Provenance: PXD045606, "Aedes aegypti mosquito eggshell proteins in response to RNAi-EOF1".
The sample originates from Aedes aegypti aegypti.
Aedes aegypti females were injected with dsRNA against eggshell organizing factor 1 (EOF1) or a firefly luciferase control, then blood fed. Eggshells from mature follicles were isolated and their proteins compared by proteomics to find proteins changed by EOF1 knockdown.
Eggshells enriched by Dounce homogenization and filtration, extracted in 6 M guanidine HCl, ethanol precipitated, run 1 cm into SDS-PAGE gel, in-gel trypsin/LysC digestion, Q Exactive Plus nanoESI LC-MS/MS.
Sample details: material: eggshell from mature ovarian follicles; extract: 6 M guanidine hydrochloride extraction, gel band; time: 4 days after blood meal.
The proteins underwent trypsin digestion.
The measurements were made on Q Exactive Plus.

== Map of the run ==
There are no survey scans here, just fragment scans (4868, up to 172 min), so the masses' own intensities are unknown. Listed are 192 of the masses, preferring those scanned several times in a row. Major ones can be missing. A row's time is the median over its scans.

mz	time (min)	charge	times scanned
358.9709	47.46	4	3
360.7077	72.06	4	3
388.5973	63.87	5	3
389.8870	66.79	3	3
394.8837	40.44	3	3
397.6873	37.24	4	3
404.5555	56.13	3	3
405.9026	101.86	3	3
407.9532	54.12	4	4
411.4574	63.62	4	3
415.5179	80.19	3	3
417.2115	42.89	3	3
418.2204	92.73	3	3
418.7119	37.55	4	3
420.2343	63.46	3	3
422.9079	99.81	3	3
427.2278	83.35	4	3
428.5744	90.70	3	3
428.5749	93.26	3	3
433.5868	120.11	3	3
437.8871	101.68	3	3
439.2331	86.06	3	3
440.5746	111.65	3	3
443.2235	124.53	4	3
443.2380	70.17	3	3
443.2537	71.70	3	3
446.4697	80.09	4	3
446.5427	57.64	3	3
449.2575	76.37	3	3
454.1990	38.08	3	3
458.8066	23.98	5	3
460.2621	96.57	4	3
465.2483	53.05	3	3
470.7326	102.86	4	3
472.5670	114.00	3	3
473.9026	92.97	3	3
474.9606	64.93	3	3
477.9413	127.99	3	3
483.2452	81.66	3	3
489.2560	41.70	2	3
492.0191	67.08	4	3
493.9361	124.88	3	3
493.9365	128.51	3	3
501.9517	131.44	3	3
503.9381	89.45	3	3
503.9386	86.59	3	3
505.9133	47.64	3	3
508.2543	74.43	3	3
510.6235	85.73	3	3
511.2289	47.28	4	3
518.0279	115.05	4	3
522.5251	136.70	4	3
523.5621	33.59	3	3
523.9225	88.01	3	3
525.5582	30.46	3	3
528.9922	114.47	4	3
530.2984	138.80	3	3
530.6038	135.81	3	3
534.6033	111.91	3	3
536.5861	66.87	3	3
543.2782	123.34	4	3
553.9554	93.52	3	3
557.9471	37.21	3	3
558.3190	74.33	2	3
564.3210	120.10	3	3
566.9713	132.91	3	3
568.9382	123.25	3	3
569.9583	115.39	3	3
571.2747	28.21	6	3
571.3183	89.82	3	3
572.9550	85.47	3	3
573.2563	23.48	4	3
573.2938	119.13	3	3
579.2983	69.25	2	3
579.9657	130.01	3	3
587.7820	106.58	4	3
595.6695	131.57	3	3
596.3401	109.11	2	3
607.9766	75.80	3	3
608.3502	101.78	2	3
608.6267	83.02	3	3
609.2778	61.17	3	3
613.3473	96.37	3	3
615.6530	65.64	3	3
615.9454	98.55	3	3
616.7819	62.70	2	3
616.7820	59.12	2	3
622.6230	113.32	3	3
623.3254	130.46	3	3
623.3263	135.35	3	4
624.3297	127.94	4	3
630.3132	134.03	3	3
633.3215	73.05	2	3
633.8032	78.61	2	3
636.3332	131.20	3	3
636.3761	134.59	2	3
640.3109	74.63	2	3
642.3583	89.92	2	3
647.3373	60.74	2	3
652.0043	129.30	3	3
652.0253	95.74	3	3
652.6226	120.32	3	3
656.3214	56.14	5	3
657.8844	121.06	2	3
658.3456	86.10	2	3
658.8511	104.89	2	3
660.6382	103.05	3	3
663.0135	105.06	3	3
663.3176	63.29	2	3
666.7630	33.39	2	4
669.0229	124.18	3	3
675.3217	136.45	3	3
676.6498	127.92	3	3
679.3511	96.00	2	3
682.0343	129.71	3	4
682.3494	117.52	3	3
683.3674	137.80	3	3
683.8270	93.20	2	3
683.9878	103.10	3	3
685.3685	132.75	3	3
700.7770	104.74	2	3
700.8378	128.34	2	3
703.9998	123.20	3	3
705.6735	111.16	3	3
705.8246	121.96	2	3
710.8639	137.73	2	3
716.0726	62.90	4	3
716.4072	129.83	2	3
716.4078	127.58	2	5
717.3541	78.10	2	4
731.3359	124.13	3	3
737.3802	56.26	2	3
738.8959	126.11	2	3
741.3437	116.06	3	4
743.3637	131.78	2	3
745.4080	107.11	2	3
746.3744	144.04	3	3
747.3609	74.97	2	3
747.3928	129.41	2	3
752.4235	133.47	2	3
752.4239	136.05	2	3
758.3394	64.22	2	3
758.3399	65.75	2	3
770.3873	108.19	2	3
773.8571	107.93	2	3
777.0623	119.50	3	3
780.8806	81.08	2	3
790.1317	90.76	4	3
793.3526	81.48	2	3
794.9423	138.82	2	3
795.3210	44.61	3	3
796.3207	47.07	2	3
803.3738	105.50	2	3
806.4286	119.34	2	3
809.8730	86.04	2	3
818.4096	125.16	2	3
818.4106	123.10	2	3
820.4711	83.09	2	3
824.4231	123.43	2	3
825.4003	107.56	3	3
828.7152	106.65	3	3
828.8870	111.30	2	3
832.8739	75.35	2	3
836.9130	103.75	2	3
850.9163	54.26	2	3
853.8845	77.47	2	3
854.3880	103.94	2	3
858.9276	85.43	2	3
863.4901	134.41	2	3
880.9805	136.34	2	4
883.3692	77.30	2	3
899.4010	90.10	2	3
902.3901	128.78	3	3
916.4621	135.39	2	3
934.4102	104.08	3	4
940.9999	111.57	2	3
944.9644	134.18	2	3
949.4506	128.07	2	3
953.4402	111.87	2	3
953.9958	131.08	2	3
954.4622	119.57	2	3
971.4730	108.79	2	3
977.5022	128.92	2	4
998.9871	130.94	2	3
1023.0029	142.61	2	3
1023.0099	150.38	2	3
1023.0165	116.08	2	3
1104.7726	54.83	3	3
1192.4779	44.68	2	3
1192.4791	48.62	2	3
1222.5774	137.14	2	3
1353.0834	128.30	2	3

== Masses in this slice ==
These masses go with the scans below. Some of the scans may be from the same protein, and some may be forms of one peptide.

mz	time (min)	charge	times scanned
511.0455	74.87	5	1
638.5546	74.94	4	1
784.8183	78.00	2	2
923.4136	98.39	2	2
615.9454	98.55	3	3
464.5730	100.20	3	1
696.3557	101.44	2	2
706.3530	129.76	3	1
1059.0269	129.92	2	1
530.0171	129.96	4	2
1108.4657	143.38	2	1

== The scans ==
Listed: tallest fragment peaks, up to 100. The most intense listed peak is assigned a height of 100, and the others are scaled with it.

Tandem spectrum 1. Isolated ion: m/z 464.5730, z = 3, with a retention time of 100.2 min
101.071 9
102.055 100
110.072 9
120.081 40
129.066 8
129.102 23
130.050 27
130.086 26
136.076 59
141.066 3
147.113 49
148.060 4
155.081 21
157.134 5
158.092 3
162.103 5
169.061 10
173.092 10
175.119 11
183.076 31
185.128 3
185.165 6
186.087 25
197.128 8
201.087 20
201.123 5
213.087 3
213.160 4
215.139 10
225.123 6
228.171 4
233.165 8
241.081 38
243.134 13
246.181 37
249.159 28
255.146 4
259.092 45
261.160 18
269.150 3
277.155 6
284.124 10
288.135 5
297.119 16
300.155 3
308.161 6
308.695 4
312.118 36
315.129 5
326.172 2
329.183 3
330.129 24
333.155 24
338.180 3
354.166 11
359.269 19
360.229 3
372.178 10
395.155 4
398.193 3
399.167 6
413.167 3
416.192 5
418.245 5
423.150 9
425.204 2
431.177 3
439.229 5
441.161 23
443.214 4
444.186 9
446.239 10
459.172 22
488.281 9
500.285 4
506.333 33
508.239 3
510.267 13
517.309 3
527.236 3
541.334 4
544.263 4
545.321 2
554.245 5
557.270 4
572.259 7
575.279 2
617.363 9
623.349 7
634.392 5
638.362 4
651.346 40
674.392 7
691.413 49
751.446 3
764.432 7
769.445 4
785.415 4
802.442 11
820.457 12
Identified fragments: 101.071 (imm(Q)), 102.055 (a1), 120.081 (imm(F)), 129.102 (y1-H2O), 130.086 (y1-NH3), 147.113 (y1), 158.092 (int. GQ-CO), 173.092 (a2), 183.076 (b2-H2O), 185.165 (int. LV-CO), 186.087 (int. GQ), 201.087 (b2), 213.160 (int. LV), 215.139 (int. EL-CO), 225.123 (int. EL-H2O), 228.171 (y2-H2O), 233.165 (int. FL-CO), 241.081 (int. EE-H2O), 243.134 (int. EL), 246.181 (y2), 259.092 (int. EE), 261.160 (int. FL), 297.119 (int. EGQ-H2O), 300.155 (int. LEG), 312.118 (b3-H2O), 315.129 (int. EGQ), 330.129 (b3), 333.155 (int. GQF), 354.166 (int. EEL-H2O), 360.229 (int. FLV), 372.178 (int. EEL), 431.177 (a4), 441.161 (b4-H2O), 443.214 (int. AEEL), 446.239 (int. GQFL), 459.172 (b4), 506.333 (y4), 544.263 (a5), 554.245 (b5-H2O), 572.259 (b5), 617.363 (y5-NH3), 634.392 (y5), 674.392 (y6-NH3), 691.413 (y6), 802.442 (y7-H2O), 820.457 (y7)
Match: EAEELEGQFLVK (confidence 99%)

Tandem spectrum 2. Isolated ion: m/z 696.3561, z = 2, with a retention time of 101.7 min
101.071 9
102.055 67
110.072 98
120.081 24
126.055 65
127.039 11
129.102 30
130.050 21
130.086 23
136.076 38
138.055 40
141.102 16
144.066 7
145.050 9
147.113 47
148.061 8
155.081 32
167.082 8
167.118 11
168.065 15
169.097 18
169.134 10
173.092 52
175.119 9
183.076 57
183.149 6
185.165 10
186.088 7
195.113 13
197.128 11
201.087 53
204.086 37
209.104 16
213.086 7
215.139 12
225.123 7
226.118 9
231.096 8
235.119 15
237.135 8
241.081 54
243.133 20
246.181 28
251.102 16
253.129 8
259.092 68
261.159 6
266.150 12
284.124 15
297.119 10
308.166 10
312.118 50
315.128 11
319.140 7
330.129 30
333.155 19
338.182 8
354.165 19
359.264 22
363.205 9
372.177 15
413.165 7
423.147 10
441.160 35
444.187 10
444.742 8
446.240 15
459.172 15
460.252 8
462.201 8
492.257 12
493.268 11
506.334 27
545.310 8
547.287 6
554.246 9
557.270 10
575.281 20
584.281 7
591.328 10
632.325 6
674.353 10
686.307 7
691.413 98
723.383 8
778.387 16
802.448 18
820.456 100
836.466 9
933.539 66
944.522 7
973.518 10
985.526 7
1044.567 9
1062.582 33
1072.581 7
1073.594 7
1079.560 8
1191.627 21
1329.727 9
Same neutral mass as scan 1, in a different charge state. Shared peaks include that scan's b2, b3, b4, y1, y2, y4, y6 and y7.
Identified fragments: 101.071 (imm(Q)), 102.055 (a1), 120.081 (imm(F)), 129.102 (y1-H2O), 130.086 (y1-NH3), 147.113 (y1), 173.092 (a2), 183.076 (b2-H2O), 186.088 (int. GQ), 201.087 (b2), 215.139 (int. EL-CO), 225.123 (int. EL-H2O), 231.096 (int. EE-CO), 241.081 (int. EE-H2O), 243.133 (int. EL), 246.181 (y2), 259.092 (int. EE), 261.159 (int. FL), 297.119 (int. EGQ-H2O), 312.118 (b3-H2O), 315.128 (int. EGQ), 330.129 (b3), 333.155 (int. GQF), 354.165 (int. EEL-H2O), 359.264 (y3), 372.177 (int. EEL), 441.160 (b4-H2O), 446.240 (int. GQFL), 459.172 (b4), 462.201 (int. EGQF), 506.334 (y4), 554.246 (b5-H2O), 691.413 (y6), 802.448 (y7-H2O), 820.456 (y7), 933.539 (y8), 1044.567 (y9-H2O), 1062.582 (y9), 1191.627 (y10)
Match: EAEELEGQFLVK (confidence 99%)

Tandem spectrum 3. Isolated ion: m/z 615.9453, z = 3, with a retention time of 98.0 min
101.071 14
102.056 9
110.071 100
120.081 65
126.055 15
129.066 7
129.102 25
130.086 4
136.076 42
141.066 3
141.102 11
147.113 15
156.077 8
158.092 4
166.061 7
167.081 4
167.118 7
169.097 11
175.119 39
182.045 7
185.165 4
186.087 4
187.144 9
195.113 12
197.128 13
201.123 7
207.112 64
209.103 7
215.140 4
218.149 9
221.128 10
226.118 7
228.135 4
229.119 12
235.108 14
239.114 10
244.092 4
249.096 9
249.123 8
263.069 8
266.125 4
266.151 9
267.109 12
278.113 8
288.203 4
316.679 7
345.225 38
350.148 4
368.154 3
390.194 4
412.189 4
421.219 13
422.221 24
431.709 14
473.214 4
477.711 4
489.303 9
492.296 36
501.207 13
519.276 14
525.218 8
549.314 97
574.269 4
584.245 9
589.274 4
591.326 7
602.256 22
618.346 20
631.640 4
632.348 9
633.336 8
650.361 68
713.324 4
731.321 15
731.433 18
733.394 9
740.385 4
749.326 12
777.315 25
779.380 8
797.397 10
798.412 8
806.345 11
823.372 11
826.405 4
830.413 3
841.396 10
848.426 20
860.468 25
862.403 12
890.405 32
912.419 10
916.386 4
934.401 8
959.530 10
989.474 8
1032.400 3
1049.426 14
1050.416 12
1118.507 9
Identified fragments: 101.071 (imm(Q)), 102.056 (imm(E)), 110.071 (imm(H)), 120.081 (imm(F)), 158.092 (y1-NH3), 175.119 (y1), 186.087 (int. GQ), 207.112 (a2), 221.128 (int. TF-CO), 235.108 (b2), 239.114 (int. HT), 244.092 (int. QD), 249.096 (int. EH-H2O), 249.123 (int. TF), 263.069 (int. DM[+15.9949]), 267.109 (int. EH), 288.203 (y2), 316.679 (y6-H2O²⁺), 345.225 (y3), 350.148 (int. EHT-H2O), 368.154 (int. EHT), 390.194 (y7-H2O²⁺), 473.214 (a4), 492.296 (y4), 501.207 (b4), 525.218 (b9²⁺), 549.314 (y5), 584.245 (b5-H2O), 602.256 (b5), 632.348 (y6-H2O), 633.336 (y6-NH3), 650.361 (y6), 731.321 (b6-H2O), 733.394 (y7-CH4SO), 749.326 (b6), 779.380 (y7-H2O), 797.397 (y7), 806.345 (b7), 848.426 (y8-CH4SO), 912.419 (y8), 916.386 (b8-H2O), 934.401 (b8), 1032.400 (b9-NH3), 1049.426 (b9)
Match: SFEHTFGQDM[+15.9949]TGFGLR (confidence 99%)

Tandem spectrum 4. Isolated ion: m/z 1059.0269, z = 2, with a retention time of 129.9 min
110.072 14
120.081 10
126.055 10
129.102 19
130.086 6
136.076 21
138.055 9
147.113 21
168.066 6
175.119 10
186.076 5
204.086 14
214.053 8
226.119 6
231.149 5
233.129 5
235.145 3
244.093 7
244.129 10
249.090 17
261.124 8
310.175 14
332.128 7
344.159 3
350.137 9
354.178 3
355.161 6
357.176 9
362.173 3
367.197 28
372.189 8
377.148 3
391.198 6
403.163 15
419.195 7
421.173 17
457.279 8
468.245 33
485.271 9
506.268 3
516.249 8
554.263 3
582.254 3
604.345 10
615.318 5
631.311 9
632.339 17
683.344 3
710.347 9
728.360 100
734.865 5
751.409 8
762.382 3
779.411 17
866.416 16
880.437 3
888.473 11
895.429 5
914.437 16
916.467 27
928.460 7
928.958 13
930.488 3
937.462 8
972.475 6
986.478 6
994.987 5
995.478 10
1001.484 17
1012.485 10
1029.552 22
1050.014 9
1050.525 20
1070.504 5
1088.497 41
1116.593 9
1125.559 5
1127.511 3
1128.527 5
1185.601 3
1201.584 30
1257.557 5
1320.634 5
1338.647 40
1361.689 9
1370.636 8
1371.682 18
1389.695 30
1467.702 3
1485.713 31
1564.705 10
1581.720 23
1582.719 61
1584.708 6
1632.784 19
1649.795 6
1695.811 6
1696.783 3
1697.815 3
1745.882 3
Identified fragments: 110.072 (imm(H)), 120.081 (imm(F)), 129.102 (y1-H2O), 130.086 (y1-NH3), 136.076 (imm(Y)), 147.113 (y1), 226.119 (b2-H2O), 233.129 (int. PY-CO), 244.093 (int. DQ), 244.129 (b2), 261.124 (int. PY), 310.175 (y2), 344.159 (int. PYT-H2O), 354.178 (b3-H2O), 355.161 (b3-NH3), 357.176 (int. DQL), 362.173 (int. PYT), 367.197 (y3), 372.189 (b3), 419.195 (int. PYTG), 457.279 (a4), 468.245 (y4), 485.271 (b4), 506.268 (b8-H2O²⁺), 582.254 (int. PYTGY), 604.345 (a5), 615.318 (b5-NH3), 631.311 (y5), 632.339 (b5), 710.347 (y6-H2O), 728.360 (y6), 734.865 (b12-H2O²⁺), 751.409 (a6), 762.382 (b6-NH3), 779.411 (b6), 888.473 (a7), 895.429 (b15-H2O²⁺), 914.437 (y7), 916.467 (b7), 928.460 (y15-H2O²⁺), 928.958 (y15-NH3²⁺), 937.462 (y15²⁺), 986.478 (y16-NH3²⁺), 994.987 (y16²⁺), 1029.552 (b8), 1050.014 (prec-H2O²⁺), 1050.525 (prec-NH3²⁺), 1070.504 (y9-H2O), 1088.497 (y9), 1116.593 (b9), 1185.601 (b10-H2O), 1201.584 (y10), 1320.634 (y11-H2O), 1338.647 (y11), 1371.682 (b11-H2O), 1389.695 (b11), 1467.702 (y12-H2O), 1485.713 (y12), 1632.784 (y13), 1649.795 (b13), 1745.882 (y14)
Match: KDQLFFHLSSWPYTGYK (confidence 99%)

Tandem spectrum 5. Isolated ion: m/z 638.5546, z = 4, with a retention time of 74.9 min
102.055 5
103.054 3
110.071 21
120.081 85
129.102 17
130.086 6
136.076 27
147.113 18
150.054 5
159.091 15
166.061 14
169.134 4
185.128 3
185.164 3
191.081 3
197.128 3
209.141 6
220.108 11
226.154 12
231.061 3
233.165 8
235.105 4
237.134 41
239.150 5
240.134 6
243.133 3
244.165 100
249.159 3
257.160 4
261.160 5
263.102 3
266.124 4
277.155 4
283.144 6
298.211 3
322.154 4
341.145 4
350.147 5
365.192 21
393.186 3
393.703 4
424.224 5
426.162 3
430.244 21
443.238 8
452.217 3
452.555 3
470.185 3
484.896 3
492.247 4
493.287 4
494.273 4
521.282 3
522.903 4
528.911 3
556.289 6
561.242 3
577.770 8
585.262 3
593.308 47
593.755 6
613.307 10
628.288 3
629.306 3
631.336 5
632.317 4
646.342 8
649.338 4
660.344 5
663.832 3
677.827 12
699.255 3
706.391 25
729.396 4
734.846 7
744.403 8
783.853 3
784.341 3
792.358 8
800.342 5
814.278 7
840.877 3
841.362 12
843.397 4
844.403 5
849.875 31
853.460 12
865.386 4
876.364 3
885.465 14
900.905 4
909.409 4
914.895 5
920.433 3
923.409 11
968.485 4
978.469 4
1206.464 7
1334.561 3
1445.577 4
Identified fragments: 102.055 (imm(E)), 110.071 (imm(H)), 120.081 (imm(F)), 129.102 (y1-H2O), 130.086 (y1-NH3), 136.076 (imm(Y)), 147.113 (y1), 159.091 (imm(W)), 209.141 (a2), 226.154 (y2-H2O), 231.061 (int. DD), 233.165 (int. FI-CO), 235.105 (int. DF-CO), 237.134 (b2), 244.165 (y2), 249.159 (int. IY-CO), 257.160 (int. QK), 261.160 (int. FI), 263.102 (int. DF), 266.124 (int. HQ), 277.155 (int. IY), 322.154 (int. YW-CO), 341.145 (int. PEN), 350.147 (int. YW), 365.192 (b3), 393.186 (int. PTGH), 424.224 (int. FIY), 430.244 (y3), 443.238 (b8²⁺), 452.217 (b12³⁺), 452.555 (b12³⁺ M+1), 470.185 (int. PENE), 493.287 (b4), 556.289 (b10²⁺), 593.308 (y4), 613.307 (b11²⁺), 677.827 (b12²⁺), 699.255 (int. PENEND), 706.391 (y5), 734.846 (b13²⁺), 783.853 (b14-NH3²⁺), 792.358 (b14²⁺), 840.877 (b15-H2O²⁺), 841.362 (b15-NH3²⁺), 849.875 (b15²⁺), 853.460 (y6), 885.465 (b8), 914.895 (b16-NH3²⁺), 923.409 (b16²⁺), 968.485 (y7)
Match: VHQKPTGHPENENDDFIYWPK (confidence 99%)

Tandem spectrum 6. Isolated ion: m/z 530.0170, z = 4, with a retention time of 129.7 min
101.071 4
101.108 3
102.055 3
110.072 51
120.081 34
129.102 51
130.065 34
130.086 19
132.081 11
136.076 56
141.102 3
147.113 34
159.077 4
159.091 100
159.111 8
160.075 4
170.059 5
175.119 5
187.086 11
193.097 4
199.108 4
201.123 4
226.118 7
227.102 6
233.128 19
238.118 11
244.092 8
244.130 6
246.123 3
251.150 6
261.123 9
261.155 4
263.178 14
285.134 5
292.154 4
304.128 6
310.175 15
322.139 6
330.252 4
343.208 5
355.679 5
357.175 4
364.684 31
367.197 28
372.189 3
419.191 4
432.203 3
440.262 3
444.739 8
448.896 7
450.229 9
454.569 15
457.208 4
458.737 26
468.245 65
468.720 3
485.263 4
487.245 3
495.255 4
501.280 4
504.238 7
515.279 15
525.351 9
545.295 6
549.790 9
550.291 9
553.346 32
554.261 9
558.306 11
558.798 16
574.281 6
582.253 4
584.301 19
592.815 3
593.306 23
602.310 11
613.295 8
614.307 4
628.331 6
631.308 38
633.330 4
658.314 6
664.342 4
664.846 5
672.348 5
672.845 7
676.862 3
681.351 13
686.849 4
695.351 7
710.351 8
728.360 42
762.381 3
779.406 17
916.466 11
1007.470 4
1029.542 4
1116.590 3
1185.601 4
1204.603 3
The same neutral mass as scan 4, at another charge and at about the same time. The peaks in common include scan 4's b8, b9, y1, y2, y3, y4, y5 and y6.
Identified fragments: 101.071 (imm(Q)), 101.108 (a1), 110.072 (imm(H)), 120.081 (imm(F)), 129.102 (y1-H2O), 130.086 (y1-NH3), 136.076 (imm(Y)), 147.113 (y1), 159.077 (int. TG), 159.091 (imm(W)), 201.123 (int. LS), 226.118 (b2-H2O), 227.102 (b2-NH3), 233.128 (int. PY-CO), 244.092 (int. DQ), 244.130 (b2), 251.150 (int. HL), 261.123 (int. PY), 285.134 (int. FH), 304.128 (int. YTG-H2O), 310.175 (y2), 322.139 (int. YTG), 355.679 (y6-H2O²⁺), 357.175 (int. DQL), 364.684 (y6²⁺), 367.197 (y3), 372.189 (b3), 419.191 (int. PYTG), 432.203 (int. FFH), 450.229 (y4-H2O), 458.737 (b7²⁺), 468.245 (y4), 515.279 (b8²⁺), 549.790 (b9-H2O²⁺), 550.291 (b9-H2O²⁺ M+1), 558.798 (b9²⁺), 582.253 (int. PYTGY), 593.306 (b10-H2O²⁺), 602.310 (b10²⁺), 613.295 (y5-H2O), 631.308 (y5), 695.351 (b11²⁺), 710.351 (y6-H2O), 728.360 (y6), 762.381 (b6-NH3), 779.406 (b6), 916.466 (b7), 1029.542 (b8), 1116.590 (b9), 1185.601 (b10-H2O)
Match: KDQLFFHLSSWPYTGYK (confidence 99%)

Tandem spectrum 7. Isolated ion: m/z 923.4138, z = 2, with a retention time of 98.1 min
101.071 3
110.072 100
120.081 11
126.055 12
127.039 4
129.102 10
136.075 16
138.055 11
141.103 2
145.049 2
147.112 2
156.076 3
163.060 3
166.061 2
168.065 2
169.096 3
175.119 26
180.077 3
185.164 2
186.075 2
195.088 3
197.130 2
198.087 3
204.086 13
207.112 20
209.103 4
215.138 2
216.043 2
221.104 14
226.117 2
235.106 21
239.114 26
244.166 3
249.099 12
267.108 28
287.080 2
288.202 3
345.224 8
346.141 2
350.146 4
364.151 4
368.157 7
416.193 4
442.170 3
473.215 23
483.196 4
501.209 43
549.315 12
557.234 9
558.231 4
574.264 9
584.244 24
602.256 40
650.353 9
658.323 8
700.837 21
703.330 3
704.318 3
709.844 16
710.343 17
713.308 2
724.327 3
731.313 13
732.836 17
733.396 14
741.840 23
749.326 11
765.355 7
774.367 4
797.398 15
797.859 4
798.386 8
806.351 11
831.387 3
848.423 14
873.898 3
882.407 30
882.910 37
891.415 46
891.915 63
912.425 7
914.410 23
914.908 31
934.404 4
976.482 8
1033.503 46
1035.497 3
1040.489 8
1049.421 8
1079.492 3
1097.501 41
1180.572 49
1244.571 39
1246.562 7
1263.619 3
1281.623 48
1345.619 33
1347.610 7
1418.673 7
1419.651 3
The same neutral mass as scan 3, in a different charge state and at about the same time. Recurring here: that scan's b9, y1, y2, y3, y5, y6, y7 and y8.
Identified fragments: 101.071 (imm(Q)), 110.072 (imm(H)), 120.081 (imm(F)), 175.119 (y1), 207.112 (a2), 221.104 (int. HT-H2O), 235.106 (b2), 239.114 (int. HT), 249.099 (int. EH-H2O), 267.108 (int. EH), 288.202 (y2), 345.224 (y3), 346.141 (b3-H2O), 350.146 (int. EHT-H2O), 364.151 (b3), 368.157 (int. EHT), 473.215 (a4), 483.196 (b4-H2O), 501.209 (b4), 549.315 (y5), 574.264 (a5), 584.244 (b5-H2O), 602.256 (b5), 650.353 (y6), 709.844 (y13-CH4SO²⁺), 710.343 (y13-CH4SO²⁺ M+1), 731.313 (b6-H2O), 732.836 (y13-H2O²⁺), 733.396 (y7-CH4SO), 741.840 (y13²⁺), 749.326 (b6), 797.398 (y7), 797.859 (y14-NH3²⁺), 806.351 (b7), 848.423 (y8-CH4SO), 891.415 (prec-CH4SO²⁺), 891.915 (prec-CH4SO²⁺ M+1), 912.425 (y8), 914.410 (prec-H2O²⁺), 914.908 (prec-NH3²⁺), 934.404 (b8), 976.482 (y9-CH4SO), 1033.503 (y10-CH4SO), 1040.489 (y9), 1049.421 (b9), 1079.492 (y10-H2O), 1097.501 (y10), 1180.572 (y11-CH4SO), 1244.571 (y11), 1281.623 (y12-CH4SO), 1345.619 (y12), 1418.673 (y13-CH4SO)
Match: SFEHTFGQDM[+15.9949]TGFGLR (confidence 99%)

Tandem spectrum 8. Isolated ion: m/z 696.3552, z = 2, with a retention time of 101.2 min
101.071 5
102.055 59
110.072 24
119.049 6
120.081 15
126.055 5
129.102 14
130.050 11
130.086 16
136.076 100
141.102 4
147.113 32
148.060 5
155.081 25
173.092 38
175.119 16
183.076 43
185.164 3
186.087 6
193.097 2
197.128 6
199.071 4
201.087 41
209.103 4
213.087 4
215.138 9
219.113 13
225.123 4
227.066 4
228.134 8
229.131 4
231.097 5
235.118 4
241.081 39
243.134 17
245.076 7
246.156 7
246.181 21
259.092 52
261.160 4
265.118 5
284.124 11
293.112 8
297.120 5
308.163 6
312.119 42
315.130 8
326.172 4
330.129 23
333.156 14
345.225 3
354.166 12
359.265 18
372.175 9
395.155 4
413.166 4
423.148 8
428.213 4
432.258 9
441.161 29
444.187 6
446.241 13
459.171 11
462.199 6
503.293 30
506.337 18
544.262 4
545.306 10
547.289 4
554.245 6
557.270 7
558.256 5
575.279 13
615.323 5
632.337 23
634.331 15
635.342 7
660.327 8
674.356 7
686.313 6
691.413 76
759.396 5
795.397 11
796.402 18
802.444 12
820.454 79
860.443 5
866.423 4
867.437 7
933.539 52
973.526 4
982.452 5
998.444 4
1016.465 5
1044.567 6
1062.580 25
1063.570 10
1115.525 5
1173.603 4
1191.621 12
Same neutral mass as scan 1, at another charge. Recurring here: that scan's b2, b3, b4, y1, y2, y4, y6 and y7.
Identified fragments: 101.071 (imm(Q)), 102.055 (a1), 120.081 (imm(F)), 129.102 (y1-H2O), 130.086 (y1-NH3), 147.113 (y1), 173.092 (a2), 183.076 (b2-H2O), 186.087 (int. GQ), 201.087 (b2), 215.138 (int. EL-CO), 225.123 (int. EL-H2O), 231.097 (int. EE-CO), 241.081 (int. EE-H2O), 243.134 (int. EL), 246.181 (y2), 259.092 (int. EE), 261.160 (int. FL), 297.120 (int. EGQ-H2O), 312.119 (b3-H2O), 315.130 (int. EGQ), 330.129 (b3), 333.156 (int. GQF), 354.166 (int. EEL-H2O), 359.265 (y3), 372.175 (int. EEL), 428.213 (int. LEGQ), 441.161 (b4-H2O), 446.241 (int. GQFL), 459.171 (b4), 462.199 (int. EGQF), 506.337 (y4), 554.245 (b5-H2O), 691.413 (y6), 802.444 (y7-H2O), 820.454 (y7), 933.539 (y8), 1044.567 (y9-H2O), 1062.580 (y9), 1173.603 (y10-H2O), 1191.621 (y10)
Match: EAEELEGQFLVK (confidence 99%)

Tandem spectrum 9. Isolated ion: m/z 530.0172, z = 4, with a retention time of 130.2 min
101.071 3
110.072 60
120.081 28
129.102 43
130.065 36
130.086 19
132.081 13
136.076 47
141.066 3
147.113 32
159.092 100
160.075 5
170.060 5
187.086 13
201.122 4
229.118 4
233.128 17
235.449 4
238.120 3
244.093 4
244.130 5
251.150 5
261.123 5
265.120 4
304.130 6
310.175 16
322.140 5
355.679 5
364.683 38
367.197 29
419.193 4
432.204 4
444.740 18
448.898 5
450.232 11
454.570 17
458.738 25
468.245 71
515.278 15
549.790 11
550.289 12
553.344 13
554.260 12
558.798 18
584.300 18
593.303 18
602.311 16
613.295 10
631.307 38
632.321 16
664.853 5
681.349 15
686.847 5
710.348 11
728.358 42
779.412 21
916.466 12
The same neutral mass as scan 4, in a different charge state and at about the same time. Recurring here: scan 4's b6, b7, y1, y2, y3, y4, y5 and y6.
Identified fragments: 101.071 (imm(Q)), 110.072 (imm(H)), 120.081 (imm(F)), 129.102 (y1-H2O), 130.086 (y1-NH3), 136.076 (imm(Y)), 147.113 (y1), 159.092 (imm(W)), 201.122 (int. LS), 233.128 (int. PY-CO), 244.093 (int. DQ), 244.130 (b2), 251.150 (int. HL), 261.123 (int. PY), 265.120 (int. YT), 304.130 (int. YTG-H2O), 310.175 (y2), 322.140 (int. YTG), 355.679 (y6-H2O²⁺), 364.683 (y6²⁺), 367.197 (y3), 419.193 (int. PYTG), 432.204 (int. FFH), 450.232 (y4-H2O), 458.738 (b7²⁺), 468.245 (y4), 515.278 (b8²⁺), 549.790 (b9-H2O²⁺), 550.289 (b9-H2O²⁺ M+1), 558.798 (b9²⁺), 593.303 (b10-H2O²⁺), 602.311 (b10²⁺), 613.295 (y5-H2O), 631.307 (y5), 710.348 (y6-H2O), 728.358 (y6), 779.412 (b6), 916.466 (b7)
Match: KDQLFFHLSSWPYTGYK (confidence 99%)

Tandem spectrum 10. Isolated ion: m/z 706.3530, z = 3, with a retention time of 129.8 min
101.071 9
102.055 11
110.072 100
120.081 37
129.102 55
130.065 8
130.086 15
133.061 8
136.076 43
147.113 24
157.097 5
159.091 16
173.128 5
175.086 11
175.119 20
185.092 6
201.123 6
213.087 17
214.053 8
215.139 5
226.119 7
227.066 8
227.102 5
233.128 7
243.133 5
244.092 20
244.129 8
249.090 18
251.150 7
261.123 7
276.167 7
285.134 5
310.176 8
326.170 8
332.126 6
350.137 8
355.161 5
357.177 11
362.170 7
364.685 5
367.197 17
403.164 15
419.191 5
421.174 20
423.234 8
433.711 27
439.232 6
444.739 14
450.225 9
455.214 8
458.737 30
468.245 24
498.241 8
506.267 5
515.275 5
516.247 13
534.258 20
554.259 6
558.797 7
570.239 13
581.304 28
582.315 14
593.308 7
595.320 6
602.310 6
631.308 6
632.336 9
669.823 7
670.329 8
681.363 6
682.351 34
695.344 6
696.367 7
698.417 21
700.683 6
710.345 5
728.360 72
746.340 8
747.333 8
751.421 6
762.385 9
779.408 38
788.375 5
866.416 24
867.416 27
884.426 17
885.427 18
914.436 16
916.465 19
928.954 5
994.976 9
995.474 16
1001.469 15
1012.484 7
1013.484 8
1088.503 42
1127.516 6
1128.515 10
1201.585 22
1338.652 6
Same neutral mass as scan 6, at another charge and at about the same time. Shared peaks include that scan's b11²⁺, y1, y2, y3, y4, y5, y6 and y6²⁺.
Identified fragments: 101.071 (imm(Q)), 110.072 (imm(H)), 120.081 (imm(F)), 129.102 (y1-H2O), 130.086 (y1-NH3), 136.076 (imm(Y)), 147.113 (y1), 159.091 (imm(W)), 173.128 (int. LS-CO), 201.123 (int. LS), 226.119 (b2-H2O), 227.102 (b2-NH3), 233.128 (int. PY-CO), 244.092 (int. DQ), 244.129 (b2), 251.150 (int. HL), 261.123 (int. PY), 285.134 (int. FH), 310.176 (y2), 355.161 (b3-NH3), 357.177 (int. DQL), 362.170 (int. PYT), 364.685 (y6²⁺), 367.197 (y3), 419.191 (int. PYTG), 450.225 (b7-NH3²⁺), 458.737 (b7²⁺), 468.245 (y4), 515.275 (b8²⁺), 558.797 (b9²⁺), 593.308 (b10-H2O²⁺), 602.310 (b10²⁺), 631.308 (y5), 632.336 (b5), 669.823 (y11²⁺), 670.329 (y11²⁺ M+1), 695.344 (b11²⁺), 700.683 (prec-NH3³⁺), 710.345 (y6-H2O), 728.360 (y6), 762.385 (b6-NH3), 779.408 (b6), 867.416 (b14-NH3²⁺), 914.436 (y7), 916.465 (b7), 928.954 (y15-NH3²⁺), 994.976 (y16²⁺), 995.474 (y16²⁺ M+1), 1001.469 (y8), 1088.503 (y9), 1201.585 (y10), 1338.652 (y11)
Match: KDQLFFHLSSWPYTGYK (confidence 99%)

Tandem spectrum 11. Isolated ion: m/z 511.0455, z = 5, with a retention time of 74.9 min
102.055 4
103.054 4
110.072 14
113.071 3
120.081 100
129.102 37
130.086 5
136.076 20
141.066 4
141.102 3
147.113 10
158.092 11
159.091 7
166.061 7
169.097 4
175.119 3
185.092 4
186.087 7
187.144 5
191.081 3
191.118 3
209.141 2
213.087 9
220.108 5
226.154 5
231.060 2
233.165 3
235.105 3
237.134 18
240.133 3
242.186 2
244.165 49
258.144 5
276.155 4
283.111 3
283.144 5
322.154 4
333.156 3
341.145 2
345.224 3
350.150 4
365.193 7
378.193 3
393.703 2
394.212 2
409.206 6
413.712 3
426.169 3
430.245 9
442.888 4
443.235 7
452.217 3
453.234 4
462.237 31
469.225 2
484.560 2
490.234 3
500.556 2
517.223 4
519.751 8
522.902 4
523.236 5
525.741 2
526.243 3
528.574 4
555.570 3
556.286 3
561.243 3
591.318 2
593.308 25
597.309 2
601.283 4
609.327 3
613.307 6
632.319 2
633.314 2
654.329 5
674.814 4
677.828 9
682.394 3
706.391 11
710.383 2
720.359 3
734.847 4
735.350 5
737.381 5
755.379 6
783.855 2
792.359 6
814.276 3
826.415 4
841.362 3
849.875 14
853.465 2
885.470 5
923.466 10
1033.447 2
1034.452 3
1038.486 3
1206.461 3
The same neutral mass as scan 5, at another charge and at about the same time. Shared peaks include scan 5's b14²⁺, b15²⁺, y1, y2, y3, y4, y5 and y6.
Identified fragments: 102.055 (imm(E)), 110.072 (imm(H)), 120.081 (imm(F)), 129.102 (y1-H2O), 130.086 (y1-NH3), 136.076 (imm(Y)), 147.113 (y1), 159.091 (imm(W)), 209.141 (a2), 226.154 (y2-H2O), 231.060 (int. DD), 237.134 (b2), 244.165 (y2), 322.154 (int. YW-CO), 341.145 (int. PEN), 350.150 (int. YW), 365.193 (b3), 409.206 (b11³⁺), 430.245 (y3), 443.235 (b8²⁺), 452.217 (b12³⁺), 490.234 (b13³⁺), 528.574 (b14³⁺), 556.286 (b10²⁺), 593.308 (y4), 613.307 (b11²⁺), 677.828 (b12²⁺), 706.391 (y5), 734.847 (b13²⁺), 735.350 (b13²⁺ M+1), 783.855 (b14-NH3²⁺), 792.359 (b14²⁺), 841.362 (b15-NH3²⁺), 849.875 (b15²⁺), 853.465 (y6), 885.470 (b8)
Match: VHQKPTGHPENENDDFIYWPK (confidence 99%)

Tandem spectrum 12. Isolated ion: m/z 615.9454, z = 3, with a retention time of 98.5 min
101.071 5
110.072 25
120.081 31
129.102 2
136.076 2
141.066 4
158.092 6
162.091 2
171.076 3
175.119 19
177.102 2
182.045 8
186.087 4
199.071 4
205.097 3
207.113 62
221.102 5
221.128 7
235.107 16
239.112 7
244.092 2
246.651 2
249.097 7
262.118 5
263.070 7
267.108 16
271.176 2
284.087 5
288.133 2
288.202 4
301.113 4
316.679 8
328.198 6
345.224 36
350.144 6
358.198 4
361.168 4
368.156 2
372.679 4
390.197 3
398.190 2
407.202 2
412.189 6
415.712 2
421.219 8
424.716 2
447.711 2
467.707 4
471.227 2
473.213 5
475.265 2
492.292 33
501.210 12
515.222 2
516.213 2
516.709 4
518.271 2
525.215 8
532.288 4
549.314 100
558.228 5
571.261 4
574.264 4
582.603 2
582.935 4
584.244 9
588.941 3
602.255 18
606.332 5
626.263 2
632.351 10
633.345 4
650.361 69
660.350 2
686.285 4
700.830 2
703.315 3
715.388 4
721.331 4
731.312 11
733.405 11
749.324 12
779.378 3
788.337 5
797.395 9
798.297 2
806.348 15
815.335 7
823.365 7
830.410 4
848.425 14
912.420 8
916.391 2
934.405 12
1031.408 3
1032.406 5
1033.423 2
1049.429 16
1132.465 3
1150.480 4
Same precursor as scan 3. Recurring here: that scan's y1, y2, y3, y4, y5, y6, y7 and y8.
Identified fragments: 101.071 (imm(Q)), 110.072 (imm(H)), 120.081 (imm(F)), 158.092 (y1-NH3), 175.119 (y1), 177.102 (int. FG-CO), 186.087 (int. GQ), 205.097 (int. FG), 207.113 (a2), 221.102 (int. HT-H2O), 235.107 (b2), 239.112 (int. HT), 244.092 (int. QD), 246.651 (y4²⁺), 249.097 (int. EH-H2O), 262.118 (int. GFG), 263.070 (int. DM[+15.9949]), 267.108 (int. EH), 271.176 (y2-NH3), 288.202 (y2), 301.113 (int. GQD), 316.679 (y6-H2O²⁺), 328.198 (y3-NH3), 345.224 (y3), 350.144 (int. EHT-H2O), 368.156 (int. EHT), 390.197 (y7-H2O²⁺), 447.711 (y8-H2O²⁺), 467.707 (b8²⁺), 473.213 (a4), 475.265 (y4-NH3), 492.292 (y4), 501.210 (b4), 515.222 (int. FEHT), 516.213 (b9-H2O²⁺), 516.709 (b9-NH3²⁺), 525.215 (b9²⁺), 532.288 (y5-NH3), 549.314 (y5), 574.264 (a5), 584.244 (b5-H2O), 602.255 (b5), 632.351 (y6-H2O), 650.361 (y6), 721.331 (a6), 731.312 (b6-H2O), 749.324 (b6), 779.378 (y7-H2O), 788.337 (b7-H2O), 797.395 (y7), 806.348 (b7), 848.425 (y8-CH4SO), 912.420 (y8), 916.391 (b8-H2O), 934.405 (b8), 1032.406 (b9-NH3), 1049.429 (b9), 1132.465 (b10-CH4SO)
Match: SFEHTFGQDM[+15.9949]TGFGLR (confidence 99%)

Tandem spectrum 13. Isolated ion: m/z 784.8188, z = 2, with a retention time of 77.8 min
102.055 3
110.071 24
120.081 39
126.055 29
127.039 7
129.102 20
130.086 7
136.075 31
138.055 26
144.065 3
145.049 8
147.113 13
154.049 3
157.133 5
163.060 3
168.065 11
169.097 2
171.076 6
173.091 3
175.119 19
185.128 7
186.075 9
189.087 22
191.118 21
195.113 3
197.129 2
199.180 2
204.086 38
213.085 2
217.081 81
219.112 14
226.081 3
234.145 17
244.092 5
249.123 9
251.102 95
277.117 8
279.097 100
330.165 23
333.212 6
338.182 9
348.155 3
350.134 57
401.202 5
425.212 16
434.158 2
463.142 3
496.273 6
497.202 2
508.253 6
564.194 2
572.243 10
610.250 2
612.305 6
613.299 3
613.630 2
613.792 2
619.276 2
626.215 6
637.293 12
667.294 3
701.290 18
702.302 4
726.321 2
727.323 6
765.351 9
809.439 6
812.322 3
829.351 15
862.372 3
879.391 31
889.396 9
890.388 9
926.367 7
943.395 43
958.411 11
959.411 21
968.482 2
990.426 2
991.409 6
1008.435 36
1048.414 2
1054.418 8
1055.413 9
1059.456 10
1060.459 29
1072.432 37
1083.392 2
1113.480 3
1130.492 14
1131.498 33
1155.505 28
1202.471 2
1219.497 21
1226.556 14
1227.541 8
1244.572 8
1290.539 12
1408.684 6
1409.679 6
Identified fragments: 102.055 (imm(E)), 120.081 (imm(F)), 136.075 (imm(Y)), 175.119 (y1), 191.118 (int. AF-CO), 219.112 (int. AF), 226.081 (int. EN-H2O), 244.092 (int. EN), 249.123 (int. FE-CO), 251.102 (a2), 277.117 (int. FE), 279.097 (b2), 338.182 (y2), 348.155 (int. AFE), 350.134 (b3), 425.212 (y3), 497.202 (b4), 508.253 (y4-CH4SO), 572.243 (y4), 610.250 (y9²⁺), 637.293 (y5-CH4SO), 701.290 (y5), 765.351 (y6-CH4SO), 812.322 (y6-NH3), 829.351 (y6), 879.391 (y7-CH4SO), 926.367 (y7-NH3), 943.395 (y7), 1008.435 (y8-CH4SO), 1054.418 (y8-H2O), 1055.413 (y8-NH3), 1072.432 (y8), 1155.505 (y9-CH4SO), 1202.471 (y9-NH3), 1219.497 (y9), 1290.539 (y10)
Match: DYAFENQEM[+15.9949]SYR (confidence 99%)

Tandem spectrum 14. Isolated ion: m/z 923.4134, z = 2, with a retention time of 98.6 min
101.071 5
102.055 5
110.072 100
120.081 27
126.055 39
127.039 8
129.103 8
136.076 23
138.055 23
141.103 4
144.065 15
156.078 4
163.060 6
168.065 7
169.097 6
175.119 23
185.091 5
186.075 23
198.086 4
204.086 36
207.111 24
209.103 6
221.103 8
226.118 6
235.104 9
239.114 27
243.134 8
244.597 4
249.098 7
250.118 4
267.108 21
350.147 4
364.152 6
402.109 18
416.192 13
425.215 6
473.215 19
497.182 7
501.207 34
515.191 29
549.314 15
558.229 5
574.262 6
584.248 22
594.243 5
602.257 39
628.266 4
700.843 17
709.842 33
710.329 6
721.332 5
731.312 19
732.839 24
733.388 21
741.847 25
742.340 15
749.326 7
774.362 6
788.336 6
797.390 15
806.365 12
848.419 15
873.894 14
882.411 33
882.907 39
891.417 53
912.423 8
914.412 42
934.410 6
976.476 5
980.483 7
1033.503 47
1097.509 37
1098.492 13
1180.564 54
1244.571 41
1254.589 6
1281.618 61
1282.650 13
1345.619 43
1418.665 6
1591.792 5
Same precursor as scan 7. The peaks in common include that scan's y1, y5, y7, y8, y10, y11, y12 and y13²⁺.
Identified fragments: 101.071 (imm(Q)), 102.055 (imm(E)), 110.072 (imm(H)), 120.081 (imm(F)), 175.119 (y1), 207.111 (a2), 235.104 (b2), 364.152 (b3), 473.215 (a4), 501.207 (b4), 549.314 (y5), 574.262 (a5), 584.248 (b5-H2O), 602.257 (b5), 709.842 (y13-CH4SO²⁺), 721.332 (a6), 731.312 (b6-H2O), 732.839 (y13-H2O²⁺), 741.847 (y13²⁺), 749.326 (b6), 774.362 (y14-CH4SO²⁺), 788.336 (b7-H2O), 797.390 (y7), 806.365 (y14²⁺), 891.417 (prec-CH4SO²⁺), 912.423 (y8), 914.412 (prec-H2O²⁺), 934.410 (b8), 1033.503 (y10-CH4SO), 1097.509 (y10), 1244.571 (y11), 1281.618 (y12-CH4SO), 1345.619 (y12)
Match: SFEHTFGQDM[+15.9949]TGFGLR (confidence 99%)

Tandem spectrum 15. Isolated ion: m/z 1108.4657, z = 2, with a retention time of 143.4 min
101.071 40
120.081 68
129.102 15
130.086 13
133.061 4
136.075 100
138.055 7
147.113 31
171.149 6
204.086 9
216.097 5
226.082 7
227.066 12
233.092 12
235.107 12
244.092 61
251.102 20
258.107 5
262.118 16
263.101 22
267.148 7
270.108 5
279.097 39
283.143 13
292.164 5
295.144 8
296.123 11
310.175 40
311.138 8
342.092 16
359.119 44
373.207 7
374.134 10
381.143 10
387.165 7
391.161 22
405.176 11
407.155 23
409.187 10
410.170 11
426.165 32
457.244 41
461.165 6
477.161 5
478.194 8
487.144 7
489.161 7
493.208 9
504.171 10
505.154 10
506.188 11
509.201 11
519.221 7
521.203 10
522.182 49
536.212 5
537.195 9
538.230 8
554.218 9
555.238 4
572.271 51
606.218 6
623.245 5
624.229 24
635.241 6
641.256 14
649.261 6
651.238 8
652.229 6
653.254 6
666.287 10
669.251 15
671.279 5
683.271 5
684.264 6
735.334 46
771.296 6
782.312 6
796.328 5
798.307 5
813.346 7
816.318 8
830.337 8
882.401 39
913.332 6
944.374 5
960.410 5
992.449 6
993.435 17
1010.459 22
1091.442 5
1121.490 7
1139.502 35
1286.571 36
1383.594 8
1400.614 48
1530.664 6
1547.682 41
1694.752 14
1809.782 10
Identified fragments: 101.071 (imm(Q)), 120.081 (imm(F)), 129.102 (y1-H2O), 130.086 (y1-NH3), 136.075 (imm(Y)), 147.113 (y1), 216.097 (int. DQ-CO), 235.107 (int. DF-CO), 244.092 (int. DQ), 251.102 (a2), 258.107 (int. EQ), 262.118 (int. FN), 263.101 (int. DF), 267.148 (int. FF-CO), 279.097 (b2), 283.143 (int. FY-CO), 292.164 (y2-H2O), 295.144 (int. FF), 310.175 (y2), 311.138 (int. FY), 359.119 (int. DQD), 387.165 (int. FEQ-H2O), 391.161 (int. QDF), 405.176 (int. FEQ), 407.155 (b3), 409.187 (int. FFN), 410.170 (int. DFF), 426.165 (int. FYD), 457.244 (y3), 504.171 (b4-H2O), 505.154 (b4-NH3), 506.188 (int. DQDF), 519.221 (int. NFEQ), 522.182 (b4), 538.230 (int. QDFF), 555.238 (y4-NH3), 572.271 (y4), 641.256 (a5), 651.238 (b5-H2O), 652.229 (b5-NH3), 669.251 (b5), 735.334 (y5), 798.307 (b6-H2O), 816.318 (b6), 882.401 (y6), 913.332 (b7-NH3), 960.410 (y14-H2O²⁺), 992.449 (y7-H2O), 993.435 (y7-NH3), 1010.459 (y7), 1121.490 (y8-H2O), 1139.502 (y8), 1286.571 (y9), 1383.594 (y10-NH3), 1400.614 (y10), 1530.664 (y11-NH3), 1547.682 (y11), 1694.752 (y12), 1809.782 (y13)
Match: YDQDFFNFEQFYDFYK (confidence 99%)

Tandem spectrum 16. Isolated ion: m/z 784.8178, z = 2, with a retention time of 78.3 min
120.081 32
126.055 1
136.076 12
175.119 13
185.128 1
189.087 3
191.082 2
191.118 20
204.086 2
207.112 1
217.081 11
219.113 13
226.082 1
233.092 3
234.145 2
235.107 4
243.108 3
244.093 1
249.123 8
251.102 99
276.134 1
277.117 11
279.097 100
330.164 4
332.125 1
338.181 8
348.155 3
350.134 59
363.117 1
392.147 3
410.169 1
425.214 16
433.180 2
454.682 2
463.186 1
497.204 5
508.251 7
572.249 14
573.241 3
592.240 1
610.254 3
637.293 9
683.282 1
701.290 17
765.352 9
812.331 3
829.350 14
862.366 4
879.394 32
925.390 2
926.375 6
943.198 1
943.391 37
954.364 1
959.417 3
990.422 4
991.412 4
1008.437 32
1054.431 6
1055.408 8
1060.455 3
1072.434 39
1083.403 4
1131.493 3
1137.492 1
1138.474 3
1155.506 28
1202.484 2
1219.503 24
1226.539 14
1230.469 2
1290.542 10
Same precursor as scan 13. Shared peaks include that scan's y4, y5, y6, y7, y8, y9, y9²⁺ and y10.
Identified fragments: 120.081 (imm(F)), 136.076 (imm(Y)), 175.119 (y1), 191.118 (int. AF-CO), 207.112 (int. YA-CO), 219.113 (int. AF), 226.082 (int. EN-H2O), 235.107 (int. YA), 243.108 (int. NQ), 244.093 (int. EN), 249.123 (int. FE-CO), 251.102 (a2), 277.117 (int. FE), 279.097 (b2), 332.125 (b3-H2O), 338.181 (y2), 348.155 (int. AFE), 350.134 (b3), 425.214 (y3), 497.204 (b4), 508.251 (y4-CH4SO), 572.249 (y4), 610.254 (y9²⁺), 637.293 (y5-CH4SO), 683.282 (y5-H2O), 701.290 (y5), 765.352 (y6-CH4SO), 812.331 (y6-NH3), 829.350 (y6), 879.394 (y7-CH4SO), 925.390 (y7-H2O), 943.391 (y7), 1008.437 (y8-CH4SO), 1054.431 (y8-H2O), 1055.408 (y8-NH3), 1072.434 (y8), 1155.506 (y9-CH4SO), 1202.484 (y9-NH3), 1219.503 (y9), 1226.539 (y10-CH4SO), 1290.542 (y10)
Match: DYAFENQEM[+15.9949]SYR (confidence 99%)

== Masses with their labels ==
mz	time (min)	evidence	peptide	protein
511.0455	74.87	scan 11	VHQKPTGHPENENDDFIYWPK	AAEL006126-PA (Q177I5)
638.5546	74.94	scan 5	VHQKPTGHPENENDDFIYWPK	AAEL006126-PA (Q177I5)
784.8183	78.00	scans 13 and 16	DYAFENQEM[+15.9949]SYR	AAEL006126-PA (Q177I5)
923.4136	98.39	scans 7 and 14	SFEHTFGQDM[+15.9949]TGFGLR	AAEL006126-PA (Q177I5)
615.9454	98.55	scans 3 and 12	SFEHTFGQDM[+15.9949]TGFGLR	AAEL006126-PA (Q177I5)
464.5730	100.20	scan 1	EAEELEGQFLVK	AAEL006126-PA (Q177I5)
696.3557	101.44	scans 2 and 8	EAEELEGQFLVK	AAEL006126-PA (Q177I5)
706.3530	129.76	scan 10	KDQLFFHLSSWPYTGYK	AAEL006126-PA (Q177I5)
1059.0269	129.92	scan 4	KDQLFFHLSSWPYTGYK	AAEL006126-PA (Q177I5)
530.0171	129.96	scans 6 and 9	KDQLFFHLSSWPYTGYK	AAEL006126-PA (Q177I5)
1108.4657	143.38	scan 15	YDQDFFNFEQFYDFYK	AAEL006126-PA (Q177I5)

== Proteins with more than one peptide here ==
- Scans 1, 2, 3, 4, 5, 6, 7, 8, 9, 10, 11, 12, 13, 14, 15 and 16: 6 peptides of AAEL006126-PA (AaeL_AAEL006126, Q177I5). These scans cover residues 909-920, 1047-1058, 1140-1160, 1229-1245, 1271-1286 and 1291-1306 of its 2087 residues.